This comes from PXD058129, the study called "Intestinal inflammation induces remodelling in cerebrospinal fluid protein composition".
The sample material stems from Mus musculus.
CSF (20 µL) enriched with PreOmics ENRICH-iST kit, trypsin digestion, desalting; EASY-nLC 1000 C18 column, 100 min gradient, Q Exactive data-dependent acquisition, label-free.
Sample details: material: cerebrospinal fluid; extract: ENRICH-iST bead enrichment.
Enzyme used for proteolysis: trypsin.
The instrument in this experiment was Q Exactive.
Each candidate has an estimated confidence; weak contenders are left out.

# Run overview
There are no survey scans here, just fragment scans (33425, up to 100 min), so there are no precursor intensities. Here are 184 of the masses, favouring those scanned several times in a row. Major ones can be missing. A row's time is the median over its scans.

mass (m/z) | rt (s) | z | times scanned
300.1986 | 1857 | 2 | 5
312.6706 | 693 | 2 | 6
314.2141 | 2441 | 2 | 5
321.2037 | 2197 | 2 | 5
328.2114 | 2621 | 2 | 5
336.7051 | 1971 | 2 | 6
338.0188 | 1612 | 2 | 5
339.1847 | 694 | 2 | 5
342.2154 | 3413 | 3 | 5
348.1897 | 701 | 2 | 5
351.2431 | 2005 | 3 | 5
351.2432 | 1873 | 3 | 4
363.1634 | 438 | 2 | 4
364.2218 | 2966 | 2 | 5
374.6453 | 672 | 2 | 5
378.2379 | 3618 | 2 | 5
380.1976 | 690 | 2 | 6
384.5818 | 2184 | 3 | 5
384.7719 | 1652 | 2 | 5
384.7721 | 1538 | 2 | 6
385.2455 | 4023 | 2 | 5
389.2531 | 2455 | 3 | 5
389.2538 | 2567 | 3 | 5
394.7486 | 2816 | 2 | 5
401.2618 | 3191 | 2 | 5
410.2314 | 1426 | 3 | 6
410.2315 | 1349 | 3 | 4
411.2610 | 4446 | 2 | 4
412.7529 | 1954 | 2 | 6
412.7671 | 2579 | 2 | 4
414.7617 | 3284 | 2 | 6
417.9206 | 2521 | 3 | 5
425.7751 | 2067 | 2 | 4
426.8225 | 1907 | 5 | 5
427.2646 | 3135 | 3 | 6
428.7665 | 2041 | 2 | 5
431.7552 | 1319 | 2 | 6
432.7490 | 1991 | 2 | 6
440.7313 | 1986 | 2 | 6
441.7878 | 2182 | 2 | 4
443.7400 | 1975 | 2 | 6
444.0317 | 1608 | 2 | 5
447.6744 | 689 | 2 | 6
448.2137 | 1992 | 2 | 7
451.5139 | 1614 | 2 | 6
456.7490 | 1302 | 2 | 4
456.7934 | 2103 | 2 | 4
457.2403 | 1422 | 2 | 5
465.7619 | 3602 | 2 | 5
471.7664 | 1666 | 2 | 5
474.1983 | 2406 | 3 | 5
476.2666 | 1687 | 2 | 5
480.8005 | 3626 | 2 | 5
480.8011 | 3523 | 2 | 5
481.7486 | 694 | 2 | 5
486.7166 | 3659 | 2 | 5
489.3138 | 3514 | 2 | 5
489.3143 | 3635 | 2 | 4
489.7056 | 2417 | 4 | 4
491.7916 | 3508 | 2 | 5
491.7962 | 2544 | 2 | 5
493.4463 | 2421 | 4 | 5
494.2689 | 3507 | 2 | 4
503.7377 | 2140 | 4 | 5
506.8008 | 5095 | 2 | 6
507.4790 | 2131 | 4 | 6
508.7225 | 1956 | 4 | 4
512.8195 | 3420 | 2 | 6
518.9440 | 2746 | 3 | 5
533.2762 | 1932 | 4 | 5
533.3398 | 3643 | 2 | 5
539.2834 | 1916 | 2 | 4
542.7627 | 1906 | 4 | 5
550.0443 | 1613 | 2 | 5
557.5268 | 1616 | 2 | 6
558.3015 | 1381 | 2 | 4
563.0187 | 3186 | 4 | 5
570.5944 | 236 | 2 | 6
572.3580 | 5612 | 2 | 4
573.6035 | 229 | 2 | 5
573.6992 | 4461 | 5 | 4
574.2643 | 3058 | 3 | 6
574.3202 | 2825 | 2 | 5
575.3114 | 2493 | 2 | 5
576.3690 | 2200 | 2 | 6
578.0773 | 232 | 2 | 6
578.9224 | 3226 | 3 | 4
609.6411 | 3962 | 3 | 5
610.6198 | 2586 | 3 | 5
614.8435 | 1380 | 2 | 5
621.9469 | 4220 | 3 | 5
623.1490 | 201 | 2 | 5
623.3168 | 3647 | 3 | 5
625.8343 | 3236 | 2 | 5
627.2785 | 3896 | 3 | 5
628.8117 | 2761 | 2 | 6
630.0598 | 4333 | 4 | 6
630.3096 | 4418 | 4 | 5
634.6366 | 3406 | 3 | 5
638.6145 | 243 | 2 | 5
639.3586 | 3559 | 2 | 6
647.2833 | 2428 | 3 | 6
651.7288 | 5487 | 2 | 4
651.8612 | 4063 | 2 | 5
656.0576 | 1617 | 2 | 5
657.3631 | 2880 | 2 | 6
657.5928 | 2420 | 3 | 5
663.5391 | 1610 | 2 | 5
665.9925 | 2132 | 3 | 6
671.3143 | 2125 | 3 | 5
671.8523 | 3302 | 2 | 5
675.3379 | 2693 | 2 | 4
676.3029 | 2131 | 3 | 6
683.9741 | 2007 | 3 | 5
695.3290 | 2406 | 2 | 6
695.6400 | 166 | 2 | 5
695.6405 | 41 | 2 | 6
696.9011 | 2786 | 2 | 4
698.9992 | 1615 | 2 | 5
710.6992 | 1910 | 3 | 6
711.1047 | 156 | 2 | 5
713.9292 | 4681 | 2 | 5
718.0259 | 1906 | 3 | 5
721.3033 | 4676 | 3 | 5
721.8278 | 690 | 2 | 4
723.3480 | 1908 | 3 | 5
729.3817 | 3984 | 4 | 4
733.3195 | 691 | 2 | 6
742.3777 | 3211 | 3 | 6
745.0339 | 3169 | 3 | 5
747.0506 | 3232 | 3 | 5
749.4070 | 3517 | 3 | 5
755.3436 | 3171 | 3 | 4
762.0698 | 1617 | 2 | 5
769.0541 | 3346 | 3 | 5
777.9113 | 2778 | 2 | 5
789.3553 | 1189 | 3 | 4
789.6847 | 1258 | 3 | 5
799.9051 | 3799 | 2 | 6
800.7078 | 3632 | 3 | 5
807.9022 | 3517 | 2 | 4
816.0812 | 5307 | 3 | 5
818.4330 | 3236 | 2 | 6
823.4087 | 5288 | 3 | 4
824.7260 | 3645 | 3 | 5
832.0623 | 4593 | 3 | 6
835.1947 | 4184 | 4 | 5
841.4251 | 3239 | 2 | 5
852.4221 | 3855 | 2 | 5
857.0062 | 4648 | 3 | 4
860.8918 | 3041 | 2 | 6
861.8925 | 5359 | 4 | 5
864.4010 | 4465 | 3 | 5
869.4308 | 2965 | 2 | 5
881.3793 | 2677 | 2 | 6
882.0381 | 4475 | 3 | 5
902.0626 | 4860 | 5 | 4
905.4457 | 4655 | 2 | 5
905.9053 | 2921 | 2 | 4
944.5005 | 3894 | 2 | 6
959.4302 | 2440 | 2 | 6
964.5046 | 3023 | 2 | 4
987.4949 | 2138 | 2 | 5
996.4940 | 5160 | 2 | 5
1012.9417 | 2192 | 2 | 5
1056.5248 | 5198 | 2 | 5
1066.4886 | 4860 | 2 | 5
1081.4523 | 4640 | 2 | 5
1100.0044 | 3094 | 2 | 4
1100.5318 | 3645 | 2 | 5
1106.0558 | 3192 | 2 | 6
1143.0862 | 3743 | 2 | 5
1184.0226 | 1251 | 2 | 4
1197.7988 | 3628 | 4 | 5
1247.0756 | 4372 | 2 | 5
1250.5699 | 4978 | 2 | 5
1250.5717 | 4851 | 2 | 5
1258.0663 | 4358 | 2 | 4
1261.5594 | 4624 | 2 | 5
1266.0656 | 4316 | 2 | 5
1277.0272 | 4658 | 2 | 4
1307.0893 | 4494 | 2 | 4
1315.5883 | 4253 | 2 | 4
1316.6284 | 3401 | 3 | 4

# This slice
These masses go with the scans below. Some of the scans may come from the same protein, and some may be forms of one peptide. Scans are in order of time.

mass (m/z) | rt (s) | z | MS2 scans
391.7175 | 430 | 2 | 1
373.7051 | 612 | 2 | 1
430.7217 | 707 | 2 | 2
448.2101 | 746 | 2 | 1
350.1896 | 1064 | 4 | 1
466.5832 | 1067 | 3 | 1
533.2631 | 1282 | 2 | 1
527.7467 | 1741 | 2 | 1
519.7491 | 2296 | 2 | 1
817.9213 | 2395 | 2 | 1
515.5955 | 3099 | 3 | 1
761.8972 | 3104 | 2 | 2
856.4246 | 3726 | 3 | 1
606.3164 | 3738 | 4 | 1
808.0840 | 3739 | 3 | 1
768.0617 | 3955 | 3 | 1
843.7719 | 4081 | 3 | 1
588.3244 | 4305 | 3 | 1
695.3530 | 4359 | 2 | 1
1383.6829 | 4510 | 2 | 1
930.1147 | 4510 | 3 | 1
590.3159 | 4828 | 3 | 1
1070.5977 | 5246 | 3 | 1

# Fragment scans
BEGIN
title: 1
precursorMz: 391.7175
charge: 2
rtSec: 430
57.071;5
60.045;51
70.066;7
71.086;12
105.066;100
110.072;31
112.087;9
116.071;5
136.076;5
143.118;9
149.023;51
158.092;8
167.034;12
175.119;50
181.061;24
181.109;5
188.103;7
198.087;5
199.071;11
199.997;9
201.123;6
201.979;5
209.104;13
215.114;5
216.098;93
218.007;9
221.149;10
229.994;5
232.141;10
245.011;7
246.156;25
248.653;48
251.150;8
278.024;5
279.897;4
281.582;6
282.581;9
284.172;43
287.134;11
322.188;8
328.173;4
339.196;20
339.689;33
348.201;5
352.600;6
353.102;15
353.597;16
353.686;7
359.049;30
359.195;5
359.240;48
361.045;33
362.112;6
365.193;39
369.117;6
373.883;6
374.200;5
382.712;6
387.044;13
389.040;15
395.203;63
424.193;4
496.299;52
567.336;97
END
Best match: SQAHLAR
Match confidence: 99%
Protein: Complement C4-B (C4b, P01029)
Ions assigned: a1 (60.045), Imm-H (110.072), Imm-R-NH3 (112.087), y1-NH3 (158.092), y1 (175.119), internal-AH-CO (181.109), a2 (188.103), b2-H2O (198.087), b2-NH3 (199.071), internal-AH (209.104), b2 (216.098), y2 (246.156), y4 2+ (248.653), internal-HL (251.150), y5 2+ (284.172), b3 (287.134), internal-AHL (322.188), y6-NH3 2+ (339.689), y6 2+ (348.201), y3 (359.240), precursor-H2O 2+ (382.712), b4 (424.193), y4 (496.299), y5 (567.336)

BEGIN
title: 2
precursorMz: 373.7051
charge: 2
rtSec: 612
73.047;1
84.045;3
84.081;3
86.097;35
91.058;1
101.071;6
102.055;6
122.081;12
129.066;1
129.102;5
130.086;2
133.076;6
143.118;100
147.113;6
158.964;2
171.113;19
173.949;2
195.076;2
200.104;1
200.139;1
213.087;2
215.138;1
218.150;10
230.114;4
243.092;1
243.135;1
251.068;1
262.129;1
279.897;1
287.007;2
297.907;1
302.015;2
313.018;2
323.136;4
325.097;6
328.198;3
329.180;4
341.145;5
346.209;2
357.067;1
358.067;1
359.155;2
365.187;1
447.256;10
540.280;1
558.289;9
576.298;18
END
Best match: GLETQAK
Match confidence: 99%
Protein: Complement C4-B (C4b, P01029) (or a close relative)
Ions assigned: Imm-E-H2O (84.045), Imm-K-NH3 (84.081), Imm-L/I (86.097), Imm-Q (101.071), Imm-E (102.055), y1-H2O (129.102), y1-NH3 (130.086), a2 (143.118), y1 (147.113), b2 (171.113), internal-QA (200.104), y2-H2O (200.139), internal-LE-CO (215.138), y2 (218.150), internal-TQ (230.114), internal-LE (243.135), y3-H2O (328.198), y3-NH3 (329.180), internal-ETQ-H2O (341.145), y3 (346.209), internal-ETQ (359.155), y4 (447.256), y5-H2O (558.289), y5 (576.298)

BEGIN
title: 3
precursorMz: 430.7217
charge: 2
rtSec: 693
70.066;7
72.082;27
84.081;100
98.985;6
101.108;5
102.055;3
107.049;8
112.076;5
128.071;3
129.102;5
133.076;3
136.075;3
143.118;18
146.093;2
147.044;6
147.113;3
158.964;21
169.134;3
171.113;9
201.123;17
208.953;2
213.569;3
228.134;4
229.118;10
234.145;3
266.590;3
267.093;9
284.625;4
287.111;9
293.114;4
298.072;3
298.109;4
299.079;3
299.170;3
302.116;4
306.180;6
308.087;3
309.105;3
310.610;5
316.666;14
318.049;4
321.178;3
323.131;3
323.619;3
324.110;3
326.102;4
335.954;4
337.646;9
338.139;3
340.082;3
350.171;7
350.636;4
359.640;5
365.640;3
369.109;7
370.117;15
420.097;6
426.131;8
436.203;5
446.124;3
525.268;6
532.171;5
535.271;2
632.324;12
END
Best match: VEPVDSSK
Match confidence: 99%
Protein: Complement C4-B (C4b, P01029) (or a close relative)
Ions assigned: Imm-P (70.066), Imm-V (72.082), Imm-K-NH3 (84.081), Imm-K (101.108), Imm-E (102.055), y1-H2O (129.102), y1 (147.113), a2 (201.123), b2 (229.118), y2 (234.145), y6 2+ (316.666), y3 (321.178), y4 (436.203), y5 (535.271), y6 (632.324)

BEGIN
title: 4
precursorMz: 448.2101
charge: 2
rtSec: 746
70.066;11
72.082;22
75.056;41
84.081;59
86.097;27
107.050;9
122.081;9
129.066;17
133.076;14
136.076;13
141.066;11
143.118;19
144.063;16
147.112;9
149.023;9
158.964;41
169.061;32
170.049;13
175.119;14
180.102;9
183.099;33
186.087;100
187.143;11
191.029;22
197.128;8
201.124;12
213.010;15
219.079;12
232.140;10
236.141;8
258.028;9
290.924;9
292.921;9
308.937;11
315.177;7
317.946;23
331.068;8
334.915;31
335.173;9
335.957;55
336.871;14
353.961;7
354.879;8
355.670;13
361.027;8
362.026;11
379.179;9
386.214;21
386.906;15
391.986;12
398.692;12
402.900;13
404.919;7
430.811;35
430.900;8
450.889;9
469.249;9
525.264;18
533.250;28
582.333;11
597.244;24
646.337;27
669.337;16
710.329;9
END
Best match: GQIM[+15.9949]AM[+15.9949]GR
Match confidence: 99%
Protein: Complement C4-B (C4b, P01029)
Ions assigned: Imm-L/I (86.097), b2-NH3 (169.061), y1 (175.119), b2 (186.087), y2 (232.140), y3-CH4SO (315.177), y6 2+ (355.670), y3 (379.179), y4-CH4SO (386.214), y5-CH4SO (533.250), y5 (597.244), y6-CH4SO (646.337), y6 (710.329)

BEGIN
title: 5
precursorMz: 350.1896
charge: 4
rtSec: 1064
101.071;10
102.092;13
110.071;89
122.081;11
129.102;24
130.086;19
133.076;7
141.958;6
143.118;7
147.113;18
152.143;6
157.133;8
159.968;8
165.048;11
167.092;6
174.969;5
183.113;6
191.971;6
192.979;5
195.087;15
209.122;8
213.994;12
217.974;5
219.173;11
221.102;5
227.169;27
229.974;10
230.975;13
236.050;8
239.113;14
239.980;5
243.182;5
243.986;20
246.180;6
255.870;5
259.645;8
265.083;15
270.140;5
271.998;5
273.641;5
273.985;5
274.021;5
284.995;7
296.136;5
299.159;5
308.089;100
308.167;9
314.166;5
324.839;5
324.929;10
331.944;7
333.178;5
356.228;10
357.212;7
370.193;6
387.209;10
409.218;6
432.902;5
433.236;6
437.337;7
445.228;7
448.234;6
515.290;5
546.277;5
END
Best match: THGLHLNNHQVK
Match confidence: 99%
Protein: Complement C4-B (C4b, P01029)
Ions assigned: Imm-Q (101.071), Imm-H (110.071), y1-H2O (129.102), y1-NH3 (130.086), y1 (147.113), y5 3+ (209.122), b2-H2O (221.102), b2 (239.113), y2 (246.180), b5 2+ (273.641), b3 (296.136), y11 4+ (324.929), y3-H2O (356.228), y3-NH3 (357.212), y6 2+ (370.193), b7 2+ (387.209), b4 (409.218), y11 3+ (432.902), y11 3+ isotope (433.236), internal-HGLH (445.228), b5 (546.277)

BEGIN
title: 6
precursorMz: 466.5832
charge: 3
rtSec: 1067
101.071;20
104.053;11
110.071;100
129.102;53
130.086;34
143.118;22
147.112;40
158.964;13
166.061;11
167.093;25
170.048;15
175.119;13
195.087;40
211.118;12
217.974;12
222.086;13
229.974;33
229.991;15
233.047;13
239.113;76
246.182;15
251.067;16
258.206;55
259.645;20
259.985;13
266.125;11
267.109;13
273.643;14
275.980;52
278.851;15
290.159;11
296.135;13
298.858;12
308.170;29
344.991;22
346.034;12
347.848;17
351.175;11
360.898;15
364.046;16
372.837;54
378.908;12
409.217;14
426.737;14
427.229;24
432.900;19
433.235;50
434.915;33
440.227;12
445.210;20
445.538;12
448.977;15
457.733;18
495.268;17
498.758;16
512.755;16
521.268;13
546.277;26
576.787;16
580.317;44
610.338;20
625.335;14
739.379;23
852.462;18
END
Same neutral mass as scan 5, in a different charge state and at about the same time. The peaks in common include scan 5's b2, b3, b4, b5, b5 2+, y1, y2 and y11 3+.
Best match: THGLHLNNHQVK
Match confidence: 99%
Protein: Complement C4-B (C4b, P01029)
Ions assigned: Imm-Q (101.071), Imm-H (110.071), y1-H2O (129.102), y1-NH3 (130.086), y1 (147.112), a2 (211.118), b2 (239.113), y2 (246.182), b5 2+ (273.643), b3 (296.135), internal-HGL (308.170), b4 (409.217), y7 2+ (426.737), y11 3+ (432.900), y8 2+ (495.268), b9 2+ (512.755), b5 (546.277), b10 2+ (576.787), y10 2+ (580.317), y5 (625.335), y6 (739.379), y7 (852.462)

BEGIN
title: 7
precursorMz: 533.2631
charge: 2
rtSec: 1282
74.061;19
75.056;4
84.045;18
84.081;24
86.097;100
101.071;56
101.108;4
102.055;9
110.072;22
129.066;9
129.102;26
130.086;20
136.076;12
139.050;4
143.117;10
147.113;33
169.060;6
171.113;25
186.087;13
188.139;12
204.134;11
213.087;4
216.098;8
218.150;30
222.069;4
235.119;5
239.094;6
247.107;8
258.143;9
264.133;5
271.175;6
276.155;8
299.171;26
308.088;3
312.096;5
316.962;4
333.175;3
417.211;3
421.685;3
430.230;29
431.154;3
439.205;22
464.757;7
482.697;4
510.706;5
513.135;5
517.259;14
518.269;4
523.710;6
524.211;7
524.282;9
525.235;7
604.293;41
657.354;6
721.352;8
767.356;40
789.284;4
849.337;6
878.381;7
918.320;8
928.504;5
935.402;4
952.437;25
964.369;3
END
Best match: LGQYSSPDAK
Match confidence: 99%
Protein: Complement C4-B (C4b, P01029) (or a close relative)
Ions assigned: Imm-Q-NH3 (84.045), Imm-K-NH3 (84.081), Imm-L/I (86.097), Imm-Q (101.071), Imm-K (101.108), y1-H2O (129.102), y1-NH3 (130.086), Imm-Y (136.076), a2 (143.117), y1 (147.113), b2 (171.113), internal-GQ (186.087), internal-PD (213.087), y2 (218.150), a3 (271.175), b3 (299.171), y3 (333.175), y4 (430.230), y8-H2O 2+ (439.205), y5 (517.259), y6 (604.293), y7 (767.356), y8-NH3 (878.381), y9-NH3 (935.402), y9 (952.437)

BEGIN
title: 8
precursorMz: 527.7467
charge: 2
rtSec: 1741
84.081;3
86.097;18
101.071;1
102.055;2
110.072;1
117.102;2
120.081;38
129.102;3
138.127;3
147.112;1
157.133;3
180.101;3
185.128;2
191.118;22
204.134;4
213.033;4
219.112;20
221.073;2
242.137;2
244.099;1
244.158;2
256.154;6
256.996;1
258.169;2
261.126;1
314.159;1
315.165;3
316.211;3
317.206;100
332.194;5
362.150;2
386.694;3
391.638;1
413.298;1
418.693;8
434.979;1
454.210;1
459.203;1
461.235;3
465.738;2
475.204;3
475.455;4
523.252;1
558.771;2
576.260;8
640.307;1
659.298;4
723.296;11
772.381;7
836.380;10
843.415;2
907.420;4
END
Best match: FALM[+15.9949]DEQGK
Match confidence: 99%
Protein: Complement C4-B (C4b, P01029) (or a close relative)
Ions assigned: Imm-K-NH3 (84.081), Imm-L/I (86.097), Imm-Q (101.071), Imm-E (102.055), Imm-F (120.081), y1-H2O (129.102), y1 (147.112), internal-AL-CO (157.133), internal-AL (185.128), a2 (191.118), y2 (204.134), b2 (219.112), internal-LM[+15.9949] (261.126), y3-NH3 (315.165), b3 (332.194), y6 2+ (362.150), y7-CH4SO 2+ (386.694), y7 2+ (418.693), y8 2+ (454.210), y4 (461.235), y5 (576.260), y6-CH4SO (659.298), b6 (723.296), y7-CH4SO (772.381), y7 (836.380), y8-CH4SO (843.415), y8 (907.420)

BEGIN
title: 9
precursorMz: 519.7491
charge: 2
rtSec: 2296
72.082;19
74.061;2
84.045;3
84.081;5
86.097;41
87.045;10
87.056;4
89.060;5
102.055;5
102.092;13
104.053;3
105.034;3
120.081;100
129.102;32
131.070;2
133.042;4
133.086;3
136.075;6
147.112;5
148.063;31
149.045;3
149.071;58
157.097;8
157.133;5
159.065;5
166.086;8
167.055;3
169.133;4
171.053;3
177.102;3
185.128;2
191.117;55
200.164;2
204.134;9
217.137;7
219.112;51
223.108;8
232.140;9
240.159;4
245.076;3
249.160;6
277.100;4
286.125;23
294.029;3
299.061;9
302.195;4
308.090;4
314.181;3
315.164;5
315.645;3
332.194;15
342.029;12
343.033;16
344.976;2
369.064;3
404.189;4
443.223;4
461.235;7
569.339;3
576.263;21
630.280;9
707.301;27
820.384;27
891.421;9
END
Compared with scan 8, the neutral mass is about 16.00 Da lighter. Shared peaks include scan 8's b2, b3, y1, y2, y4 and y5. Shifted by that mass: that scan's b6 to 707.301, y7 to 820.384, y8 to 891.421.
Best match: FALMDEQGK
Match confidence: 99%
Protein: Complement C4-B (C4b, P01029) (or a close relative)
Ions assigned: Imm-E-H2O (84.045), Imm-K-NH3 (84.081), Imm-L/I (86.097), Imm-E (102.055), Imm-M (104.053), Imm-F (120.081), y1-H2O (129.102), y1 (147.112), internal-AL-CO (157.133), internal-AL (185.128), a2 (191.117), y2 (204.134), b2 (219.112), internal-DE (245.076), y3-H2O (314.181), y3-NH3 (315.164), b3 (332.194), y4-H2O (443.223), y4 (461.235), y5 (576.263), b6 (707.301), y7 (820.384), y8 (891.421)

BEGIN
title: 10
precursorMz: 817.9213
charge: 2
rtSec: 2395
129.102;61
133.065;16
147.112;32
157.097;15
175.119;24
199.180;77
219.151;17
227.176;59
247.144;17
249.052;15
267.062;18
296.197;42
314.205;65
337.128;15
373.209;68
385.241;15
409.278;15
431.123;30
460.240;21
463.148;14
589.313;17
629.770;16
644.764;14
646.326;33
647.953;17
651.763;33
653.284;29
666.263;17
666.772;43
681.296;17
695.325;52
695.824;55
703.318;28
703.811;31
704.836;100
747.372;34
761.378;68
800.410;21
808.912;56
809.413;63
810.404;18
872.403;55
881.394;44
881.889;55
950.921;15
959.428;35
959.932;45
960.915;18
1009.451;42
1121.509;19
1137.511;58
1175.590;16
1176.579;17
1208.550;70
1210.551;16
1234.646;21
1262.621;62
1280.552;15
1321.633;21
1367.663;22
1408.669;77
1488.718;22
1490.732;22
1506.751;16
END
Best match: ILSLAQEQVGNSPEK with a sodium ion in place of a proton (+21.982 Da); the site is not settled
Match confidence: 90%
Protein: Complement C4-B (C4b, P01029) (or a close relative)
Ions assigned: y1-H2O (129.102), y1 (147.112), internal-VG (157.097), a2 (199.180), b2 (227.176), b3-H2O (296.197), b3 (314.205), y3 (373.209), internal-LSLA (385.241), b4-H2O (409.278), y4 (460.240), y13-H2O 2+ (695.824), y13 2+ (704.836), y14 2+ (761.378), precursor-H2O 2+ (808.912), precursor-NH3 2+ (809.413), y9 (1009.451), y10 (1137.511), b11 (1175.590), y11 (1208.550), a12 (1234.646), b12 (1262.621), y12 (1321.633), y13 (1408.669), b14 (1488.718)

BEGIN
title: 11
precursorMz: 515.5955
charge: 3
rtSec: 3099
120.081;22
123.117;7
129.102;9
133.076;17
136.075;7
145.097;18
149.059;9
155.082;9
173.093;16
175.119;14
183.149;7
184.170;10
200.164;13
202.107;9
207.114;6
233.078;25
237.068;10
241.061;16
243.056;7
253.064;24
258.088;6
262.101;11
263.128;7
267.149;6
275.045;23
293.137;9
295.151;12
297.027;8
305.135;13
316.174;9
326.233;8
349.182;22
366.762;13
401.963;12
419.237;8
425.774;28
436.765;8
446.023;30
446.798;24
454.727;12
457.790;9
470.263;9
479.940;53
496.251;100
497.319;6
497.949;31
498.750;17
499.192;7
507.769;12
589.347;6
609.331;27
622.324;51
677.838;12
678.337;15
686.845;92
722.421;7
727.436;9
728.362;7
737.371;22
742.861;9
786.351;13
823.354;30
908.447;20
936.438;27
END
Best match: unidentified

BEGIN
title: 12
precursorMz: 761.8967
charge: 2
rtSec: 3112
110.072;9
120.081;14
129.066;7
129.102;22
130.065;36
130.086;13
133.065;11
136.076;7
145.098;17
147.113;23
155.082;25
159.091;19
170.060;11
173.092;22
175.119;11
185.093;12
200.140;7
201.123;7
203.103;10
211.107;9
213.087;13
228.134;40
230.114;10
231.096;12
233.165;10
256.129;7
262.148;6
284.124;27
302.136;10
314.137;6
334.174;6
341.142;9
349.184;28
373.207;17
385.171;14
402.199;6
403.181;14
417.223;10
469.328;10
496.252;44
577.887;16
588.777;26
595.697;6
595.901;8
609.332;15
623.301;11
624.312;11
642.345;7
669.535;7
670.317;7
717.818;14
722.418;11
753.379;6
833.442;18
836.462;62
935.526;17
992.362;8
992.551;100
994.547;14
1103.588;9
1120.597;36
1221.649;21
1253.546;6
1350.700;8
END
Best match: ATETQGVNLLFSSR
Match confidence: 99%
Protein: Complement C4-B (C4b, P01029)
Ions assigned: Imm-F (120.081), a2 (145.098), b2-H2O (155.082), b2 (173.092), y1 (175.119), internal-NL-CO (200.140), internal-TE-CO (203.103), internal-TE-H2O (213.087), internal-NL (228.134), internal-TQ (230.114), internal-TE (231.096), y2 (262.148), b3-H2O (284.124), b3 (302.136), y3 (349.184), b4-H2O (385.171), b4 (403.181), y4 (496.252), y5 (609.332), y6 (722.418), precursor-NH3 2+ (753.379), y7 (836.462), y8 (935.526), y9 (992.551), y10-NH3 (1103.588), y10 (1120.597), y11 (1221.649), y12 (1350.700)

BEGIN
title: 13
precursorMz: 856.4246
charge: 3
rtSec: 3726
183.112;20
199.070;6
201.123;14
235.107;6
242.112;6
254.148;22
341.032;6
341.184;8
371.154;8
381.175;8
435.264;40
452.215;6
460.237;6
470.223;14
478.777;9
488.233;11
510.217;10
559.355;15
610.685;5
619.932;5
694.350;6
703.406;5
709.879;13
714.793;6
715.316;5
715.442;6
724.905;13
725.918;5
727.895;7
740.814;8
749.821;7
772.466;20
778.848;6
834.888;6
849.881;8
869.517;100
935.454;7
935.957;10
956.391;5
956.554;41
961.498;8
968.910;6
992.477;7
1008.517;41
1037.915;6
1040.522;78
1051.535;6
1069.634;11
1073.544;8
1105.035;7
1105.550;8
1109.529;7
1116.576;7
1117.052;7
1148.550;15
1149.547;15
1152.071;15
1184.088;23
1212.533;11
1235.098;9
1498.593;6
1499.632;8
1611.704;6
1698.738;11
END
Best match: VTASEPLETM[+15.9949]GSEGALSPGGVASLLR with a sodium ion in place of a proton (+21.982 Da) (unlocalised)
Match confidence: 40%
Protein: Complement C4-B (C4b, P01029), if the peptide is right
Ions assigned: b2-H2O (183.112), b2 (201.123), internal-SPG (242.112), b3-H2O (254.148), b4-H2O (341.184), y9 2+ (435.264), a5 (460.237), b5-H2O (470.223), y10 2+ (478.777), b5 (488.233), y5 (559.355), y7 (715.442), y8 (772.466), y9 (869.517), y19 2+ (935.454), y19 2+ isotope (935.957), y10 (956.554), y21-CH4SO 2+ (1008.517), y21 2+ (1040.522), y11 (1069.634), y22 2+ (1105.035), y23 2+ (1148.550), y24-CH4SO 2+ (1152.071), y24 2+ (1184.088), b16 (1611.704), b17 (1698.738)

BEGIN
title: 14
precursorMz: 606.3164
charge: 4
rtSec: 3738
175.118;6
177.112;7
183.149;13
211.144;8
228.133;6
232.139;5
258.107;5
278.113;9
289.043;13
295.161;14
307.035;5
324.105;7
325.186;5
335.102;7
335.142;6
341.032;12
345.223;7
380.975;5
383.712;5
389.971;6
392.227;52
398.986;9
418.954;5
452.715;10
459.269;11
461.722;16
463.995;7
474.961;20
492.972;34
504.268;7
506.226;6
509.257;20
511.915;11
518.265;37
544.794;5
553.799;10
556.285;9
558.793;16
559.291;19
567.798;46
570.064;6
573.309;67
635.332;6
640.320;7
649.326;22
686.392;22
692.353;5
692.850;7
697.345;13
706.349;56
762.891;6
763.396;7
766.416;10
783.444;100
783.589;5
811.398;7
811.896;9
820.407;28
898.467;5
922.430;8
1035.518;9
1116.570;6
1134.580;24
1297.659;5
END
Best match: EGAIHREELVYNLDPLNNLGR
Match confidence: 99%
Protein: Complement C4-B (C4b, P01029)
Ions assigned: y1 (175.118), internal-PL-CO (183.149), internal-PL (211.144), internal-NL (228.133), y2 (232.139), b3 (258.107), internal-YN (278.113), internal-PLN (325.186), y3 (345.223), y7-NH3 2+ (383.712), y7 2+ (392.227), b8-H2O 2+ (452.715), y4 (459.269), b8 2+ (461.722), internal-YNLD (506.226), b9-H2O 2+ (509.257), b9 2+ (518.265), y5-NH3 (556.285), b10-H2O 2+ (558.793), b10-NH3 2+ (559.291), b10 2+ (567.798), y5 (573.309), b11-H2O 2+ (640.320), b11 2+ (649.326), y6 (686.392), b12-H2O 2+ (697.345), b12 2+ (706.349), b13 2+ (762.891), b13 2+ isotope (763.396), y7-NH3 (766.416), y7 (783.444), b14-H2O 2+ (811.398), b14-NH3 2+ (811.896), b14 2+ (820.407), y8 (898.467), b8 (922.430), b9 (1035.518), b10-H2O (1116.570), b10 (1134.580), b11 (1297.659)

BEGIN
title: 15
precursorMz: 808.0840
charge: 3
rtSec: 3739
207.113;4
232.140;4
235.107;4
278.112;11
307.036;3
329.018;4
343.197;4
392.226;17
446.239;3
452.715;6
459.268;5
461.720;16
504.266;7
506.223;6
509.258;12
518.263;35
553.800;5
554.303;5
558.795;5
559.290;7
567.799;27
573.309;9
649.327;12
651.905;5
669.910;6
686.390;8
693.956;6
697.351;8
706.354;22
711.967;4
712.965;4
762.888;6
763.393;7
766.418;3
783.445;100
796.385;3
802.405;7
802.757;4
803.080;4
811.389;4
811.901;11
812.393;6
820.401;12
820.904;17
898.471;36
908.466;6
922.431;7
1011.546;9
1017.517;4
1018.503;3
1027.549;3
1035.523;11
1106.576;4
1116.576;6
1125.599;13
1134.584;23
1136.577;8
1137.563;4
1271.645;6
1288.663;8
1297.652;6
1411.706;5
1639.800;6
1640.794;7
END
The same neutral mass as scan 14, at another charge and at about the same time. The peaks in common include that scan's b14 2+, y2, y4, y5, y6, y7, y7 2+ and y8.
Best match: EGAIHREELVYNLDPLNNLGR
Match confidence: 99%
Protein: Complement C4-B (C4b, P01029)
Ions assigned: y2 (232.140), internal-YN (278.112), y7 2+ (392.226), b8-H2O 2+ (452.715), y4 (459.268), b8 2+ (461.720), internal-YNLD (506.223), b9-H2O 2+ (509.258), b9 2+ (518.263), y10-H2O 2+ (554.303), b10-H2O 2+ (558.795), b10-NH3 2+ (559.290), b10 2+ (567.799), y5 (573.309), b11 2+ (649.327), y6 (686.390), b12-H2O 2+ (697.351), b12 2+ (706.354), b13 2+ (762.888), b13 2+ isotope (763.393), y7-NH3 (766.418), y7 (783.445), precursor-NH3 3+ (802.405), b14-H2O 2+ (811.389), b14-NH3 2+ (811.901), b14 2+ (820.401), b14 2+ isotope (820.904), y8 (898.471), b8 (922.431), y9 (1011.546), b9-H2O (1017.517), b9-NH3 (1018.503), b9 (1035.523), b10-H2O (1116.576), y10 (1125.599), b10 (1134.584), y11-NH3 (1271.645), y11 (1288.663), b11 (1297.652), b12 (1411.706), b14 (1639.800), b14 isotope (1640.794)

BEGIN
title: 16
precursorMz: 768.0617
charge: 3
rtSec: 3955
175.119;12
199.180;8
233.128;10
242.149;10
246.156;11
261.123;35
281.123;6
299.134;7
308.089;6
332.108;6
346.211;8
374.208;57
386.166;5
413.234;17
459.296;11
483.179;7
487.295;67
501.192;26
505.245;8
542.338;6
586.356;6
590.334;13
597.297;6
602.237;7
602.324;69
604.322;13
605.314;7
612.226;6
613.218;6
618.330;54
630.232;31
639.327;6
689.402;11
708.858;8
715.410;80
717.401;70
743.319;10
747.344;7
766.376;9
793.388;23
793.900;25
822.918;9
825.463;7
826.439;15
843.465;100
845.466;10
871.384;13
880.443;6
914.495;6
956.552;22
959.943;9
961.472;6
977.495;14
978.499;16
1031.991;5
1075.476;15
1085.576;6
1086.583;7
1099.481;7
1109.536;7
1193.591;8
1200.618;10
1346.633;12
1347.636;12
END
Best match: PYILMVPSNSDEIQLDIQAR
Match confidence: 98%
Protein: Complement C4-B (C4b, P01029) (or a close relative)
Ions assigned: y1 (175.119), a2 (233.128), internal-IQ (242.149), y2 (246.156), b2 (261.123), internal-PSN-H2O (281.123), internal-PSN (299.134), internal-SDE (332.108), a3 (346.211), b3 (374.208), internal-PSNS (386.166), y7-H2O 2+ (413.234), a4 (459.296), b4 (487.295), internal-PSNSD (501.192), a5 (590.334), y5 (602.324), b5 (618.330), internal-PSNSDE (630.232), a6 (689.402), y6 (715.410), b6 (717.401), y14 2+ (793.388), y7-H2O (825.463), y7-NH3 (826.439), y7 (843.465), y8 (956.552), y10 (1200.618), b12 (1346.633), b12 isotope (1347.636)

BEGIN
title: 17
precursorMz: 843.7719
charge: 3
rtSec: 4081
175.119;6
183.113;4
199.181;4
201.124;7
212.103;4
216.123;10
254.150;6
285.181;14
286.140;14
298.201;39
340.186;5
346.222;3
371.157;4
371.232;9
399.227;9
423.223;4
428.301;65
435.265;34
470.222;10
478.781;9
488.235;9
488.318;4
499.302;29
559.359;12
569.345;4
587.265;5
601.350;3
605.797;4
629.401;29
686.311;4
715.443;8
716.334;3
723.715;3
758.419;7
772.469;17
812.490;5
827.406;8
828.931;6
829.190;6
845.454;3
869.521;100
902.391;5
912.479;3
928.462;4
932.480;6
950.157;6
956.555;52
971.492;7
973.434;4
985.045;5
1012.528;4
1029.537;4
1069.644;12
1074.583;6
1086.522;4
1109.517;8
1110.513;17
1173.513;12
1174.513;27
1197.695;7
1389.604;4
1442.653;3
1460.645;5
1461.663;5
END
Best match: VTASEPLETMGSEGALSPGGVASLLR
Match confidence: 90%
Protein: Complement C4-B (C4b, P01029)
Ions assigned: y1 (175.119), b2-H2O (183.113), b2 (201.124), internal-PGG (212.103), b3-H2O (254.150), internal-EPL (340.186), internal-VASL (371.232), y9 2+ (435.265), b5-H2O (470.222), y10 2+ (478.781), b5 (488.235), y4 (488.318), y5 (559.359), y7 (715.443), y8 (772.469), b8 (827.406), y9 (869.521), b9 (928.462), y10 (956.555), y21-H2O 2+ (1012.528), y11 (1069.644), y13 (1197.695), b14 (1389.604), b15-H2O (1442.653), b15 (1460.645)

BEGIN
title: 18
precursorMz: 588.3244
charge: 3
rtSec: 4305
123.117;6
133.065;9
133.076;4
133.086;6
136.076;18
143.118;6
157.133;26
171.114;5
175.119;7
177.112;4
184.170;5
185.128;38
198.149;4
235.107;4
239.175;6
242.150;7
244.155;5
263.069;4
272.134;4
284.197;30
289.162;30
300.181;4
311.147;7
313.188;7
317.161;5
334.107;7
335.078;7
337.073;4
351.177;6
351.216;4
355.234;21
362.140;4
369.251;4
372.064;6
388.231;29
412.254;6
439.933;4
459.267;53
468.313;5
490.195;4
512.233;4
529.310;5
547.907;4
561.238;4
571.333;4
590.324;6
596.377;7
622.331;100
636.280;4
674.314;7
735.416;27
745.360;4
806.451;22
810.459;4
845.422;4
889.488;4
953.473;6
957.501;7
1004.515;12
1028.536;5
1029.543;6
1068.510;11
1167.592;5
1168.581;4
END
Best match: ALVALGAVDM[+15.9949]ALYAVGGR
Match confidence: 99%
Protein: Complement C4-B (C4b, P01029)
Ions assigned: Imm-Y (136.076), internal-VA-CO (143.118), a2 (157.133), internal-VA (171.114), y1 (175.119), b2 (185.128), internal-YA (235.107), internal-ALG (242.150), internal-DM[+15.9949] (263.069), y3-NH3 (272.134), b3 (284.197), y3 (289.162), internal-ALGA (313.188), internal-DM[+15.9949]A (334.107), b4 (355.234), internal-VDM[+15.9949] (362.140), y4 (388.231), y5 (459.267), b5 (468.313), b7 (596.377), y6 (622.331), y7 (735.416), y8 (806.451), y9-CH4SO (889.488), b10 (957.501), y10-CH4SO (1004.515), b11 (1028.536), b11 isotope (1029.543), y10 (1068.510), y11 (1167.592)

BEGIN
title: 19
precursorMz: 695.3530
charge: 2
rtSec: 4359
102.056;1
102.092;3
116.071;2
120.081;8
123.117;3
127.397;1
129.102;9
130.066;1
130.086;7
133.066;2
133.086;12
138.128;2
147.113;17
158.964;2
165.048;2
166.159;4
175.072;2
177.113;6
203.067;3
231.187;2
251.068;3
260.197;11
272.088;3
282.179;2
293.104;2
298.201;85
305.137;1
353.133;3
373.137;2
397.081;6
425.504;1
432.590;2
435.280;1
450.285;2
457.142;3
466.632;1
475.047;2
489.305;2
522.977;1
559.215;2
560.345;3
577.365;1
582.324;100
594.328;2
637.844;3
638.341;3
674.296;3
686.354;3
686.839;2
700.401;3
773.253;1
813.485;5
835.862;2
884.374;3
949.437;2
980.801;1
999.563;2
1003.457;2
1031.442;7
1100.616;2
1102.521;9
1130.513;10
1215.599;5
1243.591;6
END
Best match: no confident match

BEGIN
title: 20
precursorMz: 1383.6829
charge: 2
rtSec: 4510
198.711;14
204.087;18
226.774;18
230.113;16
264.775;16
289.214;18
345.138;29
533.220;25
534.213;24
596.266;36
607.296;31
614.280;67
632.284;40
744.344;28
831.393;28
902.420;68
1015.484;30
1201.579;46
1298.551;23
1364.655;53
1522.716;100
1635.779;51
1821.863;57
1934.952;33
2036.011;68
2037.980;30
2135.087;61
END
Best match: STQDTVVTLDALSAYWIASHTTEEK
Match confidence: 99%
Protein: Complement C4-B (C4b, P01029) (or a close relative)
Ions assigned: internal-TQ (230.113), internal-TQD (345.138), b5 (533.220), y5 (607.296), b6-H2O (614.280), b6 (632.284), y6 (744.344), y7 (831.393), y8 (902.420), y10 (1201.579), y11 (1364.655), y13 (1522.716), y14 (1635.779), y16 (1821.863), y17 (1934.952), y18 (2036.011), y19 (2135.087)

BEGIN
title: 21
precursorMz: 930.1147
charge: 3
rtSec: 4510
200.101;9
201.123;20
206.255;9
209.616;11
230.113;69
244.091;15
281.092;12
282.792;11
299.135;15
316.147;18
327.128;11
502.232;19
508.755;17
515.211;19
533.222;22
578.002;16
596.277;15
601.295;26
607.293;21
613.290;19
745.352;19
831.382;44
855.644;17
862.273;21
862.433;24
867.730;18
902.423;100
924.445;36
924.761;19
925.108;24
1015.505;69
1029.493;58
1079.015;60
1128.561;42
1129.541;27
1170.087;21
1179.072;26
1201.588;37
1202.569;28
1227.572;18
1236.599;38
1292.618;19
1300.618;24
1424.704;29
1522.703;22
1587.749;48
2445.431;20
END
Compared with scan 20, this peptide measures about 21.97 Da heavier. The peaks in common include that scan's b5, y5, y7, y8, y10 and y13.
Best match: STQDTVVTLDALSAYWIASHTTEEK with a sodium ion in place of a proton (+21.982 Da) (unlocalised)
Match confidence: 90%
Protein: Complement C4-B (C4b, P01029) (or a close relative)
Ions assigned: internal-TV (201.123), internal-TQ (230.113), internal-QD (244.091), b3-H2O (299.135), internal-DTV (316.147), b5-H2O (515.211), b5 (533.222), y10 2+ (601.295), y5 (607.293), y7 (831.382), y8 (902.423), precursor-NH3 3+ (924.445), y9 (1015.505), y18 2+ (1029.493), y19 2+ (1079.015), y20 2+ (1128.561), y21-H2O 2+ (1170.087), y21 2+ (1179.072), y10 (1201.588), y22 2+ (1236.599), y23 2+ (1300.618), b14 (1424.704), y13 (1522.703), b15 (1587.749)

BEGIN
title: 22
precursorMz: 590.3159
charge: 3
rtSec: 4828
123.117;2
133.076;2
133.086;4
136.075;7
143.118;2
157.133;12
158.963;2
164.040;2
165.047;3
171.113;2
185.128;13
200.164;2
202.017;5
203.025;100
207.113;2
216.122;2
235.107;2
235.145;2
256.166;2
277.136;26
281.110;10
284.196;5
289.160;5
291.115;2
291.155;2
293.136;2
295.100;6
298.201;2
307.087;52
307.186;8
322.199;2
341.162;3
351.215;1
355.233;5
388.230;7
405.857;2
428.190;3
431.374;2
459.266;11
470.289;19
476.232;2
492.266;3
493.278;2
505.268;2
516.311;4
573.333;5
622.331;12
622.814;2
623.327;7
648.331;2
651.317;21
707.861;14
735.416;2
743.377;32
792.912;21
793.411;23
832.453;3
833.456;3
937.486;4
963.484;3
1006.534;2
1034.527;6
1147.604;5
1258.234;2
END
Against scan 18, this peptide measures about 5.97 Da heavier. Shared peaks include scan 18's b2, b3, b4, y3, y4, y5, y6 and y7. Moved by the same mass: scan 18's b10 to 963.484, b11 to 1034.527.
Best match: ALVALGAVDMALYAVGGR and a sodium ion in place of a proton (+21.982 Da), position not fixed by the fragments
Match confidence: 90%
Protein: Complement C4-B (C4b, P01029)
Ions assigned: Imm-Y (136.075), a2 (157.133), b2 (185.128), b3 (284.196), y3 (289.160), b4 (355.233), y4 (388.230), y5 (459.266), y6 (622.331), y12 2+ (622.814), y13 2+ (651.317), y14 2+ (707.861), y7 (735.416), y15 2+ (743.377), y16 2+ (792.912), y16 2+ isotope (793.411), b9 (832.453), b9 isotope (833.456), y9 (937.486), b10 (963.484), a11 (1006.534), b11 (1034.527), b12 (1147.604)

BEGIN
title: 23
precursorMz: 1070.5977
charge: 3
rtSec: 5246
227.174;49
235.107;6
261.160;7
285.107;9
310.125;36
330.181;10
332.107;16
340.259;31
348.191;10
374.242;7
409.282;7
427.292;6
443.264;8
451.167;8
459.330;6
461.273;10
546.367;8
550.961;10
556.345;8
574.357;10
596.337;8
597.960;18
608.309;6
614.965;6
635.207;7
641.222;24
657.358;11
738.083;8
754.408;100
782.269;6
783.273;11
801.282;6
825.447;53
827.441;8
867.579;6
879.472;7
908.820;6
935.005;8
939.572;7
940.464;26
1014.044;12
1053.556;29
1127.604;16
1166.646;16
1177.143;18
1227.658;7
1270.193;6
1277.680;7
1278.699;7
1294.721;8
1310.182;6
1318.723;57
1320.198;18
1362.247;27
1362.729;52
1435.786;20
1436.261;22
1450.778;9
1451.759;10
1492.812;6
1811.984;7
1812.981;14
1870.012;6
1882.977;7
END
Best match: no peptide assigned

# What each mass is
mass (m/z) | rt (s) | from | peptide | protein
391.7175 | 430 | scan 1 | SQAHLAR | C4b
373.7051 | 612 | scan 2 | GLETQAK | C4b (or a close relative)
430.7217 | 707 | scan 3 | VEPVDSSK | C4b (or a close relative)
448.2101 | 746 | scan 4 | GQIM[+15.9949]AM[+15.9949]GR | C4b
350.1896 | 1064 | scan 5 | THGLHLNNHQVK | C4b
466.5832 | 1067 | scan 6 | THGLHLNNHQVK | C4b
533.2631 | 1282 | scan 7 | LGQYSSPDAK | C4b (or a close relative)
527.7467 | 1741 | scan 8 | FALM[+15.9949]DEQGK | C4b (or a close relative)
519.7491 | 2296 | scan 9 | FALMDEQGK | C4b (or a close relative)
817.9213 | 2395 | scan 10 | ILSLAQEQVGNSPEK plus a sodium ion in place of a proton (+21.982 Da), site not determined | C4b (or a close relative)
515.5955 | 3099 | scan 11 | unassigned | -
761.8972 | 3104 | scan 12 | ATETQGVNLLFSSR | C4b
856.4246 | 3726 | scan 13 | VTASEPLETM[+15.9949]GSEGALSPGGVASLLR with a sodium ion in place of a proton (+21.982 Da); the site is not settled (only a guess) | C4b, if the peptide is right
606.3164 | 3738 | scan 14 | EGAIHREELVYNLDPLNNLGR | C4b
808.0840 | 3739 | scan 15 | EGAIHREELVYNLDPLNNLGR | C4b
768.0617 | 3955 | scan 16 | PYILMVPSNSDEIQLDIQAR | C4b (or a close relative)
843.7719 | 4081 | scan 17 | VTASEPLETMGSEGALSPGGVASLLR | C4b
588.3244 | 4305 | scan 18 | ALVALGAVDM[+15.9949]ALYAVGGR | C4b
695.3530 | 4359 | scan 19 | unassigned | -
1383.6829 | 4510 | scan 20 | STQDTVVTLDALSAYWIASHTTEEK | C4b (or a close relative)
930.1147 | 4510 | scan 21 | STQDTVVTLDALSAYWIASHTTEEK + a sodium ion in place of a proton (+21.982 Da) (site open) | C4b (or a close relative)
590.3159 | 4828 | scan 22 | ALVALGAVDMALYAVGGR, carrying a sodium ion in place of a proton (+21.982 Da) at an undetermined site | C4b
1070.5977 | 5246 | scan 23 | unassigned | -

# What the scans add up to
- Scans 1, 2, 3, 4, 5, 6, 7, 8, 9, 10, 12, 14, 15, 16, 17, 18, 20, 21 and 22: 14 peptides of Complement C4-B (C4b, P01029). These scans cover residues 122-135, 248-267, 282-290, 296-302, 511-518, 595-612, 689-698, 747-753, 784-791, 932-952, 976-1001, 1081-1095, 1297-1321 and 1337-1348 of its 1738 residues. 7 of the peptides could also come from a close relative. Scan 13 may belong here too.